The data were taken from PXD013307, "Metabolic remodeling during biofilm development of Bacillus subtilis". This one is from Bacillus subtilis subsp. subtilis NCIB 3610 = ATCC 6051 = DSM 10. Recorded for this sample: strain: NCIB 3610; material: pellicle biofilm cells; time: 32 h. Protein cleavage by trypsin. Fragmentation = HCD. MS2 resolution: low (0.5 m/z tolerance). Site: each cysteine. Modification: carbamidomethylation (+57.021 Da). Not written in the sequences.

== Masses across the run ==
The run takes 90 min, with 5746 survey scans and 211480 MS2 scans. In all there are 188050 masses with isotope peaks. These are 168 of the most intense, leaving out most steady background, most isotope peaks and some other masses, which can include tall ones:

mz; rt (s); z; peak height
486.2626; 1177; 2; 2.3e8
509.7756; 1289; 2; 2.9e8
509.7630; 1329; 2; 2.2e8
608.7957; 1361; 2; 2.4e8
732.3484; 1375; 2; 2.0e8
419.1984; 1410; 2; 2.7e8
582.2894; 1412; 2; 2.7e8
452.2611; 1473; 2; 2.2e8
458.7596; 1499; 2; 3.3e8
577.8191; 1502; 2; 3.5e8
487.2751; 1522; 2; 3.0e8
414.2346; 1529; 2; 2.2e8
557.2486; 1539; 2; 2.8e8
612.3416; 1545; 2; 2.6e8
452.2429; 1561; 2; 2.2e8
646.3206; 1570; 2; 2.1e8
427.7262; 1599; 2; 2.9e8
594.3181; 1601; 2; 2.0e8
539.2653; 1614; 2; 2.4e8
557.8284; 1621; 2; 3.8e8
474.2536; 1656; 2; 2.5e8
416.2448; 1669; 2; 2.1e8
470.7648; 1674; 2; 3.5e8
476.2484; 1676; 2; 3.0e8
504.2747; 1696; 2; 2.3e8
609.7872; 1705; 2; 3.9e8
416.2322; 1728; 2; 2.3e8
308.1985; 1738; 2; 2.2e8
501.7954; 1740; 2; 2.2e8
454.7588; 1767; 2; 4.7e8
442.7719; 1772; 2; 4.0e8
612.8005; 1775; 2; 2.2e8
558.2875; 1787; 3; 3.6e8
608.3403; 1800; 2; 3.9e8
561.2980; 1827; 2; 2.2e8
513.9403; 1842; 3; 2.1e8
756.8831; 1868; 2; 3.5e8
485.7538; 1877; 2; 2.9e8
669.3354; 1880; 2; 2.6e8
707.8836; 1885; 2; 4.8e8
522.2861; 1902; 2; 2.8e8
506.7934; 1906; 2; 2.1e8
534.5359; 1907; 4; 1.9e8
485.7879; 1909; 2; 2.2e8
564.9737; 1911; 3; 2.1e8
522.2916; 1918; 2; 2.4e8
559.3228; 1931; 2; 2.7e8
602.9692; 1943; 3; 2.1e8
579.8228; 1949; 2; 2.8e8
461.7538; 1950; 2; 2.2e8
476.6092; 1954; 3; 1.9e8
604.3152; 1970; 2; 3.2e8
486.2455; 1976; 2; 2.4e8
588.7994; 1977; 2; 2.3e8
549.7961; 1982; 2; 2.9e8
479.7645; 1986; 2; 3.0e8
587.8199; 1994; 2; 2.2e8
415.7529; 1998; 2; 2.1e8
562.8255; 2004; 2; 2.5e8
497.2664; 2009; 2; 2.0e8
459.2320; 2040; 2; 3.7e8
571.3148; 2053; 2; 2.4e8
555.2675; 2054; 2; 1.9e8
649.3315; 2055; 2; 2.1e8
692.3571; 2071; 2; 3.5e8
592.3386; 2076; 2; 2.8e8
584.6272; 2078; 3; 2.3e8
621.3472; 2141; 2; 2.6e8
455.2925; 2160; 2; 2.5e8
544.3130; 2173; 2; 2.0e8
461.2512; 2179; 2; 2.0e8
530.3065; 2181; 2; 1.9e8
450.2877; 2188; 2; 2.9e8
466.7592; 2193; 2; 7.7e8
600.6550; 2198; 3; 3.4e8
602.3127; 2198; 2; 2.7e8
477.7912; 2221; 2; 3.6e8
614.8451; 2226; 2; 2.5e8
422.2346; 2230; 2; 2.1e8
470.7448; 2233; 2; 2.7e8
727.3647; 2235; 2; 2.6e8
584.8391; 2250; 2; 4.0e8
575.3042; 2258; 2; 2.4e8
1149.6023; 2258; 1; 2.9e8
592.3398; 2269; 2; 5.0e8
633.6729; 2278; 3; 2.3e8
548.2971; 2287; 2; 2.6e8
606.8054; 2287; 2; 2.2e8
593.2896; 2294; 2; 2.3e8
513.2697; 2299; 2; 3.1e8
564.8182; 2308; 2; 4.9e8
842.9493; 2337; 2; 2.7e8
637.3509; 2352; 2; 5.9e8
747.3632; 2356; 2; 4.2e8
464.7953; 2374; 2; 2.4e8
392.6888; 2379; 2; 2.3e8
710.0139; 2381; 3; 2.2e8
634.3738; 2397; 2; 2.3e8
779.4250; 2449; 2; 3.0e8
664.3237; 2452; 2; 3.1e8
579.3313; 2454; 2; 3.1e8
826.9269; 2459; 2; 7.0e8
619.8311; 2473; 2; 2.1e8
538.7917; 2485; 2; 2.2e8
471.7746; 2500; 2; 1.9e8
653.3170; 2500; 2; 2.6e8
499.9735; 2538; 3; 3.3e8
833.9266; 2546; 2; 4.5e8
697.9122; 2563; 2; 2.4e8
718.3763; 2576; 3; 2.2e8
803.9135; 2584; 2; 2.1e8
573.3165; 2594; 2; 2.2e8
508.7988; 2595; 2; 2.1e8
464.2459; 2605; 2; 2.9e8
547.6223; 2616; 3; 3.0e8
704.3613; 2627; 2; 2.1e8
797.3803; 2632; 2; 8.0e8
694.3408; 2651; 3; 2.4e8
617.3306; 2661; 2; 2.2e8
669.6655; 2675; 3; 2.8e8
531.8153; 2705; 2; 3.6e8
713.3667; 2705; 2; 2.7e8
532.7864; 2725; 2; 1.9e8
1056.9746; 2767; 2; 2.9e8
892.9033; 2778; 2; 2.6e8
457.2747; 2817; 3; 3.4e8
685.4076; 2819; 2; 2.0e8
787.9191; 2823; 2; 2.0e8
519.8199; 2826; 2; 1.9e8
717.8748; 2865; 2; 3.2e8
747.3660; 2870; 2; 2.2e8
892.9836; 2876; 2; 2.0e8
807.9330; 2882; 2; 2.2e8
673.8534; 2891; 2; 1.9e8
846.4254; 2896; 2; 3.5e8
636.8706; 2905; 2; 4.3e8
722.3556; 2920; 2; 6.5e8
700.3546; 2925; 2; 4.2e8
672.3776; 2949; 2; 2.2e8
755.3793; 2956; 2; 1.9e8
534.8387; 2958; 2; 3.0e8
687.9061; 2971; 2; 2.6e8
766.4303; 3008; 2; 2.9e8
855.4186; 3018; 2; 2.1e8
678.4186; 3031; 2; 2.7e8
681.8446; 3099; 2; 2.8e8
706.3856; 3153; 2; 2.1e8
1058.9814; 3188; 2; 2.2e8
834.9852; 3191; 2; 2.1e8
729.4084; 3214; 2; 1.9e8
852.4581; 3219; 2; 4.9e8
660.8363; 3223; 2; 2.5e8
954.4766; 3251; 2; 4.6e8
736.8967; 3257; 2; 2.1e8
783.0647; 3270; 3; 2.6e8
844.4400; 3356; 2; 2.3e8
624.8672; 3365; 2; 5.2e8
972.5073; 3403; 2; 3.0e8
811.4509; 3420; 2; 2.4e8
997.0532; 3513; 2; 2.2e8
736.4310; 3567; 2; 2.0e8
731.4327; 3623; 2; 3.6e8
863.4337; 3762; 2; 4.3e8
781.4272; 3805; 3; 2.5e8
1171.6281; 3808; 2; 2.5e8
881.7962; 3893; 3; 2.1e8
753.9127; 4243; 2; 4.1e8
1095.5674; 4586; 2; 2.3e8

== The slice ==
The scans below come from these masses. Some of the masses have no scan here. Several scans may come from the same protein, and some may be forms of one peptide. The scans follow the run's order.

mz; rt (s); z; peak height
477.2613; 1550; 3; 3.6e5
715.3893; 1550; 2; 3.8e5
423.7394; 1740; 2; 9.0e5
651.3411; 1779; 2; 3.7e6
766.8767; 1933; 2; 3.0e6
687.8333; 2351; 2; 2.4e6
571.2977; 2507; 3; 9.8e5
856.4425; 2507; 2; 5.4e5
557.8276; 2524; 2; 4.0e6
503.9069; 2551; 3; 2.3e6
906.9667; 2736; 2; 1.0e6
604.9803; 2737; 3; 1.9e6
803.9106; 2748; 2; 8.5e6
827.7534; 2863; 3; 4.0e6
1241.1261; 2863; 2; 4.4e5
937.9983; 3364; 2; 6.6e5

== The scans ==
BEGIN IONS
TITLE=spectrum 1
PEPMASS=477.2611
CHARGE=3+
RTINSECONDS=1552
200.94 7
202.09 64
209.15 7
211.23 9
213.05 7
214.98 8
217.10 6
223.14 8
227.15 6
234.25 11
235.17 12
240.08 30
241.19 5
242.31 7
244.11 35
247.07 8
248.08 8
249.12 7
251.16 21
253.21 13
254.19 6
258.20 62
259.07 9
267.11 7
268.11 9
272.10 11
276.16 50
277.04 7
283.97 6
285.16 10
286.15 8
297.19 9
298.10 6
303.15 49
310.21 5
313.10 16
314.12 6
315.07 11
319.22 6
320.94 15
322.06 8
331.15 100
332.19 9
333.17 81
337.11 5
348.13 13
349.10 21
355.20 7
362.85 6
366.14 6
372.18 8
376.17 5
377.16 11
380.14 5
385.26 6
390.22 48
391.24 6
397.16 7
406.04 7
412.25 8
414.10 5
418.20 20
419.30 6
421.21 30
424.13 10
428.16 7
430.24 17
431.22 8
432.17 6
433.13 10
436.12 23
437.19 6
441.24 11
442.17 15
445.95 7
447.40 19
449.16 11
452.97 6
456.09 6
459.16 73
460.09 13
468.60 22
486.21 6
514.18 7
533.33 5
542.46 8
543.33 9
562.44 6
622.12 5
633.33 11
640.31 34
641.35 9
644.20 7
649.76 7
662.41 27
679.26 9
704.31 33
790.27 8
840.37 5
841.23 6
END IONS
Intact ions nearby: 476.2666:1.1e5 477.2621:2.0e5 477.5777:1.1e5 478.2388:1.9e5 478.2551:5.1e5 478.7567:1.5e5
Proposed sequence: KGYSPEQPIVSPK (prob. 99%)
Protein: CdaA regulatory protein CdaR (cdaR, O34659)
Ions assigned: 244.11 [y2], 331.15 [y3], 430.24 [y4], 543.33 [y5], 272.10 [y5++], 640.31 [y6], 320.94 [y6++], 449.16 [y8++], 349.10 [b3], 436.12 [b4], 662.41 [b6], 790.27 [b7], 313.10 [y3-H2O], 412.25 [y4-H2O], 418.20 [b4-H2O], 633.33 [b12-H2O++], 419.30 [b4-H2O 13C], 437.19 [b4 13C], 641.35 [y6 13C]

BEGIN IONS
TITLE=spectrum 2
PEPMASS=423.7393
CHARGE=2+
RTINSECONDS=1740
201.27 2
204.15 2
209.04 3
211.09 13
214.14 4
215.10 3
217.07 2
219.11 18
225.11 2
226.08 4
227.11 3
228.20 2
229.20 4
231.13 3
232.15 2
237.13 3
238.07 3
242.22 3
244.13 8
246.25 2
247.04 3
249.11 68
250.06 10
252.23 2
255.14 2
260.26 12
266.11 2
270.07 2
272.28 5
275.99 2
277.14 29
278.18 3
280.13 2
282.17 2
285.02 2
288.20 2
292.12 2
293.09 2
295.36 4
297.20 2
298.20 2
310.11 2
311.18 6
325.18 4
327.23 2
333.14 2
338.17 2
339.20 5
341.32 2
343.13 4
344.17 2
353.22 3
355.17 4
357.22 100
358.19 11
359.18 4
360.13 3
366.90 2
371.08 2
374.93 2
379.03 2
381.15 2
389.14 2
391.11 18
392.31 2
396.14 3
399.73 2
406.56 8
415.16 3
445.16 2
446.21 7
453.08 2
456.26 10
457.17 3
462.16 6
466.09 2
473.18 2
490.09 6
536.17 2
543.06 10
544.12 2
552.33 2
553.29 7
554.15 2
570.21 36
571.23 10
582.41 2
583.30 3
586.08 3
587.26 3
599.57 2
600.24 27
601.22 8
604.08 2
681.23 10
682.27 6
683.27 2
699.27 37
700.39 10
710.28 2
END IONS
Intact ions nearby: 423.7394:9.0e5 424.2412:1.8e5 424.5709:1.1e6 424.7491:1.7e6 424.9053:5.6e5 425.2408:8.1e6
Proposed sequence: FENVPIK (prob. 99%)
Protein: CdaA regulatory protein CdaR (cdaR, O34659)
Ions assigned: 260.26 [y2], 357.22 [y3], 456.26 [y4], 570.21 [y5], 699.27 [y6], 277.14 [b2], 391.11 [b3], 490.09 [b4], 587.26 [b5], 473.18 [b4-NH3], 249.11 [a2], 358.19 [y3 13C], 457.17 [y4 13C], 571.23 [y5 13C]

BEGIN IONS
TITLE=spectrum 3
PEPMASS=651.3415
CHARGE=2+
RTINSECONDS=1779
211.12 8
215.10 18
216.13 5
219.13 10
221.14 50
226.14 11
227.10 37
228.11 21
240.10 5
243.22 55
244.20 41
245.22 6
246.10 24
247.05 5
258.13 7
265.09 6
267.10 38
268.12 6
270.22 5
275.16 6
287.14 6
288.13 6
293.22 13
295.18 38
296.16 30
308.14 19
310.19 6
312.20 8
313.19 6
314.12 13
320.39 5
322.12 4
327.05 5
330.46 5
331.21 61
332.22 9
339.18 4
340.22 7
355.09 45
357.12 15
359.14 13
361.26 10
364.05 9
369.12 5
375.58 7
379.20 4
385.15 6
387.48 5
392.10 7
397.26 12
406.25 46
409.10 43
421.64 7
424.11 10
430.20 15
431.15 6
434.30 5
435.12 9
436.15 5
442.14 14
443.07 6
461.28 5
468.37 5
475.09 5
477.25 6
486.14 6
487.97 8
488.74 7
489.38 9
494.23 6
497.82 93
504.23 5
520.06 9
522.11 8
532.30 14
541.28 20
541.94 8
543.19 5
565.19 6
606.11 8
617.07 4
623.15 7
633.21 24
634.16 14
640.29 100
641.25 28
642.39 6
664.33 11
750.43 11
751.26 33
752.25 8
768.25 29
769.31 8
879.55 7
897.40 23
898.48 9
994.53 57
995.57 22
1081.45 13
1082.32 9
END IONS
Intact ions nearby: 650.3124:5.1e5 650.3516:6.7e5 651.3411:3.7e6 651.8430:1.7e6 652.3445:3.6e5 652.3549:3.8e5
Against scan 1, the neutral mass is about 128.09 Da lighter. Shared peaks include that scan's y2, y3, y4 and y6. Moved by the same mass: scan 1's b3 to 221.14 (b2 here), b4 to 308.14 (b3 here).
Proposed sequence: GYSPEQPIVSPK (prob. 99%)
Protein: CdaA regulatory protein CdaR (cdaR, O34659)
Ions assigned: 244.20 [y2], 331.21 [y3], 430.20 [y4], 640.29 [y6], 897.40 [y8], 994.53 [y9], 497.82 [y9++], 1081.45 [y10], 541.28 [y10++], 221.14 [b2], 308.14 [b3], 226.14 [y2-H2O], 227.10 [y2-NH3], 314.12 [y3-NH3], 750.43 [y7-H2O], 879.55 [y8-H2O], 641.25 [y6 13C], 898.48 [y8 13C], 995.57 [y9 13C], 1082.32 [y10 13C]

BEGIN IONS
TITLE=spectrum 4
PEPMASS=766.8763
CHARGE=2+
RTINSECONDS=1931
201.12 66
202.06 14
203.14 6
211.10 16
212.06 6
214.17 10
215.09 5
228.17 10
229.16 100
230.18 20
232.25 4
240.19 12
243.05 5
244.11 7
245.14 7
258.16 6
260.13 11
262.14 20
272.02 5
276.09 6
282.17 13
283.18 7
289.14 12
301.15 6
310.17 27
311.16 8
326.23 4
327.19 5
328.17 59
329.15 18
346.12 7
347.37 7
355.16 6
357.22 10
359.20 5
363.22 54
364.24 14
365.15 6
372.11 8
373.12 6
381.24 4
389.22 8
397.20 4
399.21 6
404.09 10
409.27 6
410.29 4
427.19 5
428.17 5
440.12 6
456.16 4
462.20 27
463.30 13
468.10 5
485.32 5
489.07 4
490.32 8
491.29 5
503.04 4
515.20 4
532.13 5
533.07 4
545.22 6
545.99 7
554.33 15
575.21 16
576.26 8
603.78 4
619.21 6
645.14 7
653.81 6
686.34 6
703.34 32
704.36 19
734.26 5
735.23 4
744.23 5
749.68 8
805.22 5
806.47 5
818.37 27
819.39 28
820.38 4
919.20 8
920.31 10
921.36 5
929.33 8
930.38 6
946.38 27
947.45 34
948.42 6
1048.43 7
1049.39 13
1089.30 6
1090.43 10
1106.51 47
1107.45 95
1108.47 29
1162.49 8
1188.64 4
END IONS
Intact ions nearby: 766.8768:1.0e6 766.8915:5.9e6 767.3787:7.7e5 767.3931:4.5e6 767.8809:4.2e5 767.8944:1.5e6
Proposed sequence: ASVNLENADETIEK (prob. 90%)
Protein: CdaA regulatory protein CdaR (cdaR, O34659)
Ions assigned: 276.09 [y2], 389.22 [y3], 490.32 [y4], 619.21 [y5], 734.26 [y6], 919.20 [y8], 1048.43 [y9], 372.11 [b4], 485.32 [b5], 240.19 [b3-H2O], 355.16 [b4-NH3], 468.10 [b5-NH3]

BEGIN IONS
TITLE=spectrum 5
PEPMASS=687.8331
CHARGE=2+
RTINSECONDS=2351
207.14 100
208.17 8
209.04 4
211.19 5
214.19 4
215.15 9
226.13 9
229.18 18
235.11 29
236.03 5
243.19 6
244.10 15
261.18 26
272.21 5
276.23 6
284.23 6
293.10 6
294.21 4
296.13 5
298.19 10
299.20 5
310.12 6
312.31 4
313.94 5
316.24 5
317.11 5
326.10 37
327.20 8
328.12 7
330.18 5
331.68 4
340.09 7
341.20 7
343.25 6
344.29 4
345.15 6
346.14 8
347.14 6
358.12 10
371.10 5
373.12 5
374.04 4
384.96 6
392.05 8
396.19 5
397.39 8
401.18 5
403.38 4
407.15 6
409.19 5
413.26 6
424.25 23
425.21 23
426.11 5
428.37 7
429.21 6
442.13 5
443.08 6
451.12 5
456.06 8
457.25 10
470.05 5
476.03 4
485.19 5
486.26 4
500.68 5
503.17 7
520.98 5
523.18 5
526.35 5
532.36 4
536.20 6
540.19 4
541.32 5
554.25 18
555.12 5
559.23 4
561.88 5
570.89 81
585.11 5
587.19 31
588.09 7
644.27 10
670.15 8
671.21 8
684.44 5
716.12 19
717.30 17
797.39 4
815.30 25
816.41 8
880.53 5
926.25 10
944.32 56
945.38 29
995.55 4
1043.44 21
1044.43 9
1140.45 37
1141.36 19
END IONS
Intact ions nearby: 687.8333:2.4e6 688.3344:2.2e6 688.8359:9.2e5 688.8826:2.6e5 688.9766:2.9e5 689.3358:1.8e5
Proposed sequence: SFPVEVEYYNK (prob. 99%)
Protein: CdaA regulatory protein CdaR (cdaR, O34659)
Ions assigned: 261.18 [y2], 424.25 [y3], 587.19 [y4], 716.12 [y5], 815.30 [y6], 944.32 [y7], 1043.44 [y8], 1140.45 [y9], 570.89 [y9++], 644.27 [y10++], 235.11 [b2], 244.10 [y2-NH3], 407.15 [y3-NH3], 797.39 [y6-H2O], 926.25 [y7-H2O], 207.14 [a2], 588.09 [y4 13C], 816.41 [y6 13C], 945.38 [y7 13C], 1044.43 [y8 13C], 1141.36 [y9 13C]

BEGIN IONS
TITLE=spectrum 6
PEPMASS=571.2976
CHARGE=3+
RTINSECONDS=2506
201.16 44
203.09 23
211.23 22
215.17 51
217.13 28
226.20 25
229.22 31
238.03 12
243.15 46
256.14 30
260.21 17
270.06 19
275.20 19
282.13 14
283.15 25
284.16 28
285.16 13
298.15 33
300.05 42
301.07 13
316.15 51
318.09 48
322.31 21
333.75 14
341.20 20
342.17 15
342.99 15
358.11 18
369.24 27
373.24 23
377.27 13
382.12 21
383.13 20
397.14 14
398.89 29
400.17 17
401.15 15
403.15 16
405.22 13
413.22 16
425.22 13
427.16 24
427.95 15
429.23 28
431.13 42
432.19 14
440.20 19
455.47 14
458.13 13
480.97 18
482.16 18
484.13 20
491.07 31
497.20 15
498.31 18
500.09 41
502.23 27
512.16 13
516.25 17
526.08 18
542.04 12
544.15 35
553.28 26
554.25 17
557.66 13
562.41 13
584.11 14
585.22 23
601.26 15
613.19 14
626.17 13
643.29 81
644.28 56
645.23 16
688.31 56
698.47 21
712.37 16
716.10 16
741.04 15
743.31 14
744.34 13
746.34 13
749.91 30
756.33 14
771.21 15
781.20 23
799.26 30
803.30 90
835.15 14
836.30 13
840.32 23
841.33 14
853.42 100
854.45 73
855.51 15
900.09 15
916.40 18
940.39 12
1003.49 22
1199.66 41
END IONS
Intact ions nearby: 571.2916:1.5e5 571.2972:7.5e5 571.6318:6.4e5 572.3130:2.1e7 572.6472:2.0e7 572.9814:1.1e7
Proposed sequence: DSDIEADIPLPDGVKK (prob. 99%)
Protein: CdaA regulatory protein CdaR (cdaR, O34659)
Ions assigned: 275.20 [y2], 643.29 [y6], 322.31 [y6++], 756.33 [y7], 853.42 [y8], 427.16 [y8++], 203.09 [b2], 318.09 [b3], 413.22 [y4-H2O], 300.05 [b3-H2O], 613.19 [b6-H2O], 403.15 [a4], 431.13 [b4 or y4]

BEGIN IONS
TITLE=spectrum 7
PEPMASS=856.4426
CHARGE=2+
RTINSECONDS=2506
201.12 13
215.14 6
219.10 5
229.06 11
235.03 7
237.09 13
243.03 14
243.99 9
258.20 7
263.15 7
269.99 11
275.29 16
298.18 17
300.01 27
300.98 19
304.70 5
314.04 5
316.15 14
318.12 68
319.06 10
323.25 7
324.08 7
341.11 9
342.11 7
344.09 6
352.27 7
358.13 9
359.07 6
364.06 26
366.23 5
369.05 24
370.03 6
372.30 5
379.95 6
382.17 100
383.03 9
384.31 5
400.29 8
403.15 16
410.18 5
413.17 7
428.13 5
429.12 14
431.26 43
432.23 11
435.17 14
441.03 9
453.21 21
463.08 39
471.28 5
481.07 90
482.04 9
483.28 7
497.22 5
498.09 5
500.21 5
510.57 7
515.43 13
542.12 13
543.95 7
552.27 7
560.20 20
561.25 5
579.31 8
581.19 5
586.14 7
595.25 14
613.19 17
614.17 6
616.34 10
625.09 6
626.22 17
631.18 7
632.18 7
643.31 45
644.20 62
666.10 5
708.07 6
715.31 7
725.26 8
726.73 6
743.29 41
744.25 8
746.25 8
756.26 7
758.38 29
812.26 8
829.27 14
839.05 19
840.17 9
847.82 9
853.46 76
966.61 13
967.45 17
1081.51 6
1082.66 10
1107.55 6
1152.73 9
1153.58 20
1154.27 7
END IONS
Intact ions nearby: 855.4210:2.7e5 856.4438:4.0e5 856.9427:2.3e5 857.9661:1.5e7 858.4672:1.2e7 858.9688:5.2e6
The same neutral mass as scan 6, in a different charge state and at about the same time. Shared peaks include scan 6's b3, y2, y6 and y8.
Proposed sequence: DSDIEADIPLPDGVKK (prob. 99%)
Protein: CdaA regulatory protein CdaR (cdaR, O34659)
Ions assigned: 275.29 [y2], 431.26 [y4], 643.31 [y6], 853.46 [y8], 966.61 [y9], 1152.73 [y11], 318.12 [b3], 560.20 [b5], 631.18 [b6], 746.25 [b7], 258.20 [y2-NH3], 300.01 [b3-H2O], 413.17 [b4-H2O], 542.12 [b5-H2O], 613.19 [b6-H2O], 403.15 [a4], 432.23 [y4 13C], 561.25 [b5 13C], 614.17 [b6-H2O 13C]

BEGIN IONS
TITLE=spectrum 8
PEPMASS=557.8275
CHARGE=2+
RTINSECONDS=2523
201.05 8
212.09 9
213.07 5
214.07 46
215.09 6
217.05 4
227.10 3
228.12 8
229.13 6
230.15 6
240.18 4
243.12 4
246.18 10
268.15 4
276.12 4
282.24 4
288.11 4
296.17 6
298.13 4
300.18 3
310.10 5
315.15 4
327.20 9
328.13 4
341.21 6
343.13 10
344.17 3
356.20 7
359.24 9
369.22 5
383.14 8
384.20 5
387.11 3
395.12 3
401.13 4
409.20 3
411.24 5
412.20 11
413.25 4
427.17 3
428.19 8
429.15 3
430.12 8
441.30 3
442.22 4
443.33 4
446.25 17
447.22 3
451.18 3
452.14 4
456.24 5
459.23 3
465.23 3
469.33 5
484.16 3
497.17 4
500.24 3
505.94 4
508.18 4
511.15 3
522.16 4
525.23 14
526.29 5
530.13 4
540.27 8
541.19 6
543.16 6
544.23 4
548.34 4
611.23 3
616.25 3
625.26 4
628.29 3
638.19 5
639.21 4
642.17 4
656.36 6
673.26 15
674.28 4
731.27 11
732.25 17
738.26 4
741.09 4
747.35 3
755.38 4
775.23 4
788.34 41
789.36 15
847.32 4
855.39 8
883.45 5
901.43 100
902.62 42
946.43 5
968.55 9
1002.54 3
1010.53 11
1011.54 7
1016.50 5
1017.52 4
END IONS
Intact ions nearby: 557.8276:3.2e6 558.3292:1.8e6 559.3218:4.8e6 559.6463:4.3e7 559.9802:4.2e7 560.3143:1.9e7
Proposed sequence: NVIDNISLVK (prob. 99%)
Protein: CdaA regulatory protein CdaR (cdaR, O34659)
Ions assigned: 246.18 [y2], 359.24 [y3], 446.25 [y4], 673.26 [y6], 788.34 [y7], 901.43 [y8], 214.07 [b2], 327.20 [b3], 442.22 [b4], 968.55 [b9], 228.12 [y2-H2O], 341.21 [y3-H2O], 428.19 [y4-H2O], 656.36 [y6-NH3], 883.45 [y8-H2O], 310.10 [b3-NH3], 447.22 [y4 13C], 674.28 [y6 13C], 789.36 [y7 13C], 902.62 [y8 13C]

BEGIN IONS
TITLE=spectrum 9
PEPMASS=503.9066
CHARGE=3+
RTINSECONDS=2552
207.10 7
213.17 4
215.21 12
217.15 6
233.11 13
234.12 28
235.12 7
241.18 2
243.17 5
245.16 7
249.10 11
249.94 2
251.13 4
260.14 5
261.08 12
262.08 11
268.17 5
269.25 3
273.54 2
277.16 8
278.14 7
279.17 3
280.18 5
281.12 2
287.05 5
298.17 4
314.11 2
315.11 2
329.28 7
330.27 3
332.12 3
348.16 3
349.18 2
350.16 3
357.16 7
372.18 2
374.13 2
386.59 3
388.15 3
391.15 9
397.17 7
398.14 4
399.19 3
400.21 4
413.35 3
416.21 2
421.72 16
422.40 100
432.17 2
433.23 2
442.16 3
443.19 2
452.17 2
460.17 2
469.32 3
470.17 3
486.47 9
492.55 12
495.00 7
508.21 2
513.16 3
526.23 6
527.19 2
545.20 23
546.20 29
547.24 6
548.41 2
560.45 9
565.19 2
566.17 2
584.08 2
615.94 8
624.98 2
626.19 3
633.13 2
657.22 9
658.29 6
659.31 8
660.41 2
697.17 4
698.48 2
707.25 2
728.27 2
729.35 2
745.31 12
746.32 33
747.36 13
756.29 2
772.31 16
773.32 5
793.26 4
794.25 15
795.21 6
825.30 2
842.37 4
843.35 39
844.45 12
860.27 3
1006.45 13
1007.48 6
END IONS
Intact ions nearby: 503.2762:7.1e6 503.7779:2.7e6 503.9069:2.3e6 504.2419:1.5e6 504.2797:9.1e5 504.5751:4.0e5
Proposed sequence: NFEIYADMEHLK (prob. 99%)
Protein: CdaA regulatory protein CdaR (cdaR, O34659)
Ions assigned: 260.14 [y2], 397.17 [y3], 526.23 [y4], 657.22 [y5], 772.31 [y6], 843.35 [y7], 422.40 [y7++], 1006.45 [y8], 560.45 [y9++], 391.15 [b3], 492.55 [b8++], 508.21 [y4-H2O], 234.12 [a2], 527.19 [y4 13C], 773.32 [y6 13C], 844.45 [y7 13C], 1007.48 [y8 13C]

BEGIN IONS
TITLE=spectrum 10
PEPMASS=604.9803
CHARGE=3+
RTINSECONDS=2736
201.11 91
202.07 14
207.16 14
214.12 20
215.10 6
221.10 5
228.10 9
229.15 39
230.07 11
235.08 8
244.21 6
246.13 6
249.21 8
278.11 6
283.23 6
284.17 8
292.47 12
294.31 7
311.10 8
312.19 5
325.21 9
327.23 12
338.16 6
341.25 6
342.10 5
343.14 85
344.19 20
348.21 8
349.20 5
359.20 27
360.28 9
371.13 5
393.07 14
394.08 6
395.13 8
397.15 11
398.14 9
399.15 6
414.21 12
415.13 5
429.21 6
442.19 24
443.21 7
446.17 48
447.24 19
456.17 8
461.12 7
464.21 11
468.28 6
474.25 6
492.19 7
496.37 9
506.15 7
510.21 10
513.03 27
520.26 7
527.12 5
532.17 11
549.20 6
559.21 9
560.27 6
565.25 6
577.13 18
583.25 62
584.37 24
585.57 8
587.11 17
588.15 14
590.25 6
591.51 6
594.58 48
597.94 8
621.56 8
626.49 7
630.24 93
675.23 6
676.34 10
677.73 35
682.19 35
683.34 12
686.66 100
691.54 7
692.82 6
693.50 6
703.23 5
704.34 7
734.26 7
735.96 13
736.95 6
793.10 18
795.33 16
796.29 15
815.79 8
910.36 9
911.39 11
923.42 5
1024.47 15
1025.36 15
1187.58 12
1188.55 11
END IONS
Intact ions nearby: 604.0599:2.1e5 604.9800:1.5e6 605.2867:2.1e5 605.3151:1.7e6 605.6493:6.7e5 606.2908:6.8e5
Proposed sequence: DLNVLAYNDLVHSPSR (prob. 99%)
Protein: Uncharacterized HTH-type transcriptional regulator YtzE (ytzE, O32067)
Ions assigned: 359.20 [y3], 446.17 [y4], 583.25 [y5], 682.19 [y6], 795.33 [y7], 910.36 [y8], 1024.47 [y9], 513.03 [y9++], 1187.58 [y10], 594.58 [y10++], 630.24 [y11++], 686.66 [y12++], 735.96 [y13++], 793.10 [y14++], 229.15 [b2], 343.14 [b3], 442.19 [b4], 510.21 [b9++], 341.25 [y3-H2O], 429.21 [y4-NH3], 565.25 [y5-H2O], 201.11 [a2], 360.28 [y3 13C], 447.24 [y4 13C], 584.37 [y5 13C], 683.34 [y6 13C], 1188.55 [y10 13C]

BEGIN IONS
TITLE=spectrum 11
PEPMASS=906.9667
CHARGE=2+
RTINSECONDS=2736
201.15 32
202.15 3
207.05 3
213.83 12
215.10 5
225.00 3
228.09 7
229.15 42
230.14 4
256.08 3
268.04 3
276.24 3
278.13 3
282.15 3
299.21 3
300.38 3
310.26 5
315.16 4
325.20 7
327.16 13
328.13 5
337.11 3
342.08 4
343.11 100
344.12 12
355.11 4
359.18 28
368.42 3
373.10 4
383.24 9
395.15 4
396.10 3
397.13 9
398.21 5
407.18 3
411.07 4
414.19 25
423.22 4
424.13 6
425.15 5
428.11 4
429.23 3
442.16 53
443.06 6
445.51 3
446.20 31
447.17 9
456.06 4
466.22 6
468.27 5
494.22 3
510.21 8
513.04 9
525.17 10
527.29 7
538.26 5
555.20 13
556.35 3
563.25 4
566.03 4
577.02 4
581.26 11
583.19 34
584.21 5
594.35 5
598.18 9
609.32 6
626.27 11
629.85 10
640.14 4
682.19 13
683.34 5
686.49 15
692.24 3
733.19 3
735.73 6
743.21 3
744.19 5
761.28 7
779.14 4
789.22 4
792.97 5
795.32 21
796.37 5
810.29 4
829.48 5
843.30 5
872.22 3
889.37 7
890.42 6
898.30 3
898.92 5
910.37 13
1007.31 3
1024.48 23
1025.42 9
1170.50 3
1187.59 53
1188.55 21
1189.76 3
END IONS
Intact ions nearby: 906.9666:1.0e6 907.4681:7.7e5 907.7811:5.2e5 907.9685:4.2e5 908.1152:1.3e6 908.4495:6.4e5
Same neutral mass as scan 10, in a different charge state and at about the same time. Shared peaks include scan 10's y6, y7, y8, y9, y9++, y10, y11++ and y12++.
Proposed sequence: DLNVLAYNDLVHSPSR (prob. 99%)
Protein: Uncharacterized HTH-type transcriptional regulator YtzE (ytzE, O32067)
Ions assigned: 359.18 [y3], 446.20 [y4], 583.19 [y5], 682.19 [y6], 795.32 [y7], 910.37 [y8], 1024.48 [y9], 513.04 [y9++], 1187.59 [y10], 629.85 [y11++], 686.49 [y12++], 229.15 [b2], 343.11 [b3], 442.16 [b4], 555.20 [b5], 626.27 [b6], 342.08 [y3-NH3], 428.11 [y4-H2O], 1170.50 [y10-NH3], 424.13 [b4-H2O], 538.26 [b5-NH3], 609.32 [b6-NH3], 201.15 [a2], 315.16 [a3], 414.19 [a4], 527.29 [a5], 761.28 [a7], 443.06 [b4 13C], 447.17 [y4 13C], 556.35 [b5 13C], 584.21 [y5 13C], 683.34 [y6 13C], 796.37 [y7 13C], 1025.42 [y9 13C], 1188.55 [y10 13C]

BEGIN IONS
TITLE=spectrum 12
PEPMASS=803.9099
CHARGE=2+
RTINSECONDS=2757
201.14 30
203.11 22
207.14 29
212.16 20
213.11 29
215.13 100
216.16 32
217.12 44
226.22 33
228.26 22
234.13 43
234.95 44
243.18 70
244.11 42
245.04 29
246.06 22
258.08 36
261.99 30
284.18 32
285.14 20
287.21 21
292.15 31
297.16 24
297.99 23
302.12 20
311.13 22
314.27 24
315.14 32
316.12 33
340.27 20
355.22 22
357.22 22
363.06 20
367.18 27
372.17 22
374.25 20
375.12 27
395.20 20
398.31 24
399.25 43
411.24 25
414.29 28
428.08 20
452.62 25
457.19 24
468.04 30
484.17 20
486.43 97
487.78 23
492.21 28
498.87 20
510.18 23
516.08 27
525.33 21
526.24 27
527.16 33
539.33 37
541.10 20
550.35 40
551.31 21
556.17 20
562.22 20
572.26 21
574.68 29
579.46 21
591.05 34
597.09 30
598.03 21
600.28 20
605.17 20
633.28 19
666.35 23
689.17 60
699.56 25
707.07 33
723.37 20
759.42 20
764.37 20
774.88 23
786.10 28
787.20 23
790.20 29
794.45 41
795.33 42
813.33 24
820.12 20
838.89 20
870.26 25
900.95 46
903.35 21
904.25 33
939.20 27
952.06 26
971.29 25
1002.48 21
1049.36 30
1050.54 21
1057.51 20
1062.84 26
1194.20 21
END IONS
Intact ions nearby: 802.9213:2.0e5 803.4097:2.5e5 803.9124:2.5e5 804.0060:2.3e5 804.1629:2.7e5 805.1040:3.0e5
Proposed sequence: no peptide assigned

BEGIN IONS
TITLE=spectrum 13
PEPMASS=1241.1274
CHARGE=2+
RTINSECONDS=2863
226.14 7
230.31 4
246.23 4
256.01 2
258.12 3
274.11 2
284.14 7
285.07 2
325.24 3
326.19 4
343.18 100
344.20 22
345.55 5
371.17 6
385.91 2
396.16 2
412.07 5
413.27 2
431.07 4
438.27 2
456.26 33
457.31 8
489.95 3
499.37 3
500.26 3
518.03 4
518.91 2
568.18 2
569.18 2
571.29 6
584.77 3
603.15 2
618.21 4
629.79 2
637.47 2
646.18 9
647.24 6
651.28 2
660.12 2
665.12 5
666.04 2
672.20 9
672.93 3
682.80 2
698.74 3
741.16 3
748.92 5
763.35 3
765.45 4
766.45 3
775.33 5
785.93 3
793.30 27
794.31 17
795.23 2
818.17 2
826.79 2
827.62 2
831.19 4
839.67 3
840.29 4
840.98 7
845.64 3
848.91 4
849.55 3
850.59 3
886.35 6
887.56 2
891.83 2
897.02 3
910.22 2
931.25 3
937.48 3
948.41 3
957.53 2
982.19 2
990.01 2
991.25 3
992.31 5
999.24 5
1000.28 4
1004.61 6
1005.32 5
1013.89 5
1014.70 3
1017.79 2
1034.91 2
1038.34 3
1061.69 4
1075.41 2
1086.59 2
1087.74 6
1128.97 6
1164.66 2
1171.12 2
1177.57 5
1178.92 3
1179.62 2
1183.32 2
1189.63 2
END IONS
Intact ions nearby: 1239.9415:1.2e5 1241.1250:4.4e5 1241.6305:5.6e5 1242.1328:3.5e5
Proposed sequence: KPGESFFPTSTTDEATLTDIPVK (prob. 99%)
Protein: CdaA regulatory protein CdaR (cdaR, O34659)
Ions assigned: 246.23 [y2], 343.18 [y3], 456.26 [y4], 571.29 [y5], 672.20 [y6], 957.53 [y9], 1086.59 [y10], 226.14 [b2], 412.07 [b4], 646.18 [b6], 793.30 [b7], 438.27 [y4-H2O], 775.33 [b7-H2O], 618.21 [a6], 457.31 [y4 13C], 794.31 [b7 13C]

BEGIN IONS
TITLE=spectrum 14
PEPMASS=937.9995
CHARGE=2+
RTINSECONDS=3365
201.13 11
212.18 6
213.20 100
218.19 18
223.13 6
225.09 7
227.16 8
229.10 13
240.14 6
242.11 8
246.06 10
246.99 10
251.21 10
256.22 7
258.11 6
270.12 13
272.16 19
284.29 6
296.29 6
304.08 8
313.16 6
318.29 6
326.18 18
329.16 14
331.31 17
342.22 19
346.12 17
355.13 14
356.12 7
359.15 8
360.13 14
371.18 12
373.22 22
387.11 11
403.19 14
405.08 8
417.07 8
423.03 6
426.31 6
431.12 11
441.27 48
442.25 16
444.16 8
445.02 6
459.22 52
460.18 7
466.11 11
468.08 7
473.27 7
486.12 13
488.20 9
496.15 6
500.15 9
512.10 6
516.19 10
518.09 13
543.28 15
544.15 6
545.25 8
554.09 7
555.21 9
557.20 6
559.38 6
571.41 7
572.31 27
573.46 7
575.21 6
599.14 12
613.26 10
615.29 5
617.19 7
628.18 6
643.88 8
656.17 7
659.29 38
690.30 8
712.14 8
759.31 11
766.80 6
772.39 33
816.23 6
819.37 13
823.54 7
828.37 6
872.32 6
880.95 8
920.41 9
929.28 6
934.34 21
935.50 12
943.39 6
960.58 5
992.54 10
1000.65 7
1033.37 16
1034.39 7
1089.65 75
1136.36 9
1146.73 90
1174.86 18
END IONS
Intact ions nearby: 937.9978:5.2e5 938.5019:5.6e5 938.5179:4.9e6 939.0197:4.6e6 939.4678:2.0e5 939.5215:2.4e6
Proposed sequence: GLVTTQELVDEFGITPR (prob. 99%)
Protein: Uncharacterized HTH-type transcriptional regulator YtzE (ytzE, O32067)
Ions assigned: 272.16 [y2], 373.22 [y3], 486.12 [y4], 543.28 [y5], 690.30 [y6], 819.37 [y7], 934.34 [y8], 1033.37 [y9], 1146.73 [y10], 270.12 [b3], 371.18 [b4], 355.13 [y3-H2O], 242.11 [a3], 444.16 [a5], 572.31 [a6], 544.15 [y5 13C], 935.50 [y8 13C], 1034.39 [y9 13C]

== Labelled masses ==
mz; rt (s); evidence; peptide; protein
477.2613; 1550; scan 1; KGYSPEQPIVSPK; cdaR
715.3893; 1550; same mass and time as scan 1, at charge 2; KGYSPEQPIVSPK; cdaR
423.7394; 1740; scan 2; FENVPIK; cdaR
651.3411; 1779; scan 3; GYSPEQPIVSPK; cdaR
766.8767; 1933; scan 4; ASVNLENADETIEK; cdaR
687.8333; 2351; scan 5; SFPVEVEYYNK; cdaR
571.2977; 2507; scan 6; DSDIEADIPLPDGVKK; cdaR
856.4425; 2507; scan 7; DSDIEADIPLPDGVKK; cdaR
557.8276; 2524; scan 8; NVIDNISLVK; cdaR
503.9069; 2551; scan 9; NFEIYADMEHLK; cdaR
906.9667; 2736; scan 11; DLNVLAYNDLVHSPSR; ytzE
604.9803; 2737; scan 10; DLNVLAYNDLVHSPSR; ytzE
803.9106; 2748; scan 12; unlabelled; -
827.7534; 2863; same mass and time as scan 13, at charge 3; KPGESFFPTSTTDEATLTDIPVK; cdaR
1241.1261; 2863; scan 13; KPGESFFPTSTTDEATLTDIPVK; cdaR
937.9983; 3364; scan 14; GLVTTQELVDEFGITPR; ytzE

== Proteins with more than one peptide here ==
- Scans 1, 2, 3, 4, 5, 6, 7, 8, 9 and 13: 9 peptides of CdaA regulatory protein CdaR (cdaR, O34659). These scans cover residues 36-58, 94-105, 142-152, 157-169, 178-201, 291-306 and 326-332 of its 483 residues.
- Scans 10, 11 and 14: 2 peptides of Uncharacterized HTH-type transcriptional regulator YtzE (ytzE, O32067). These scans cover residues 23-39 and 44-59 of its 73 residues.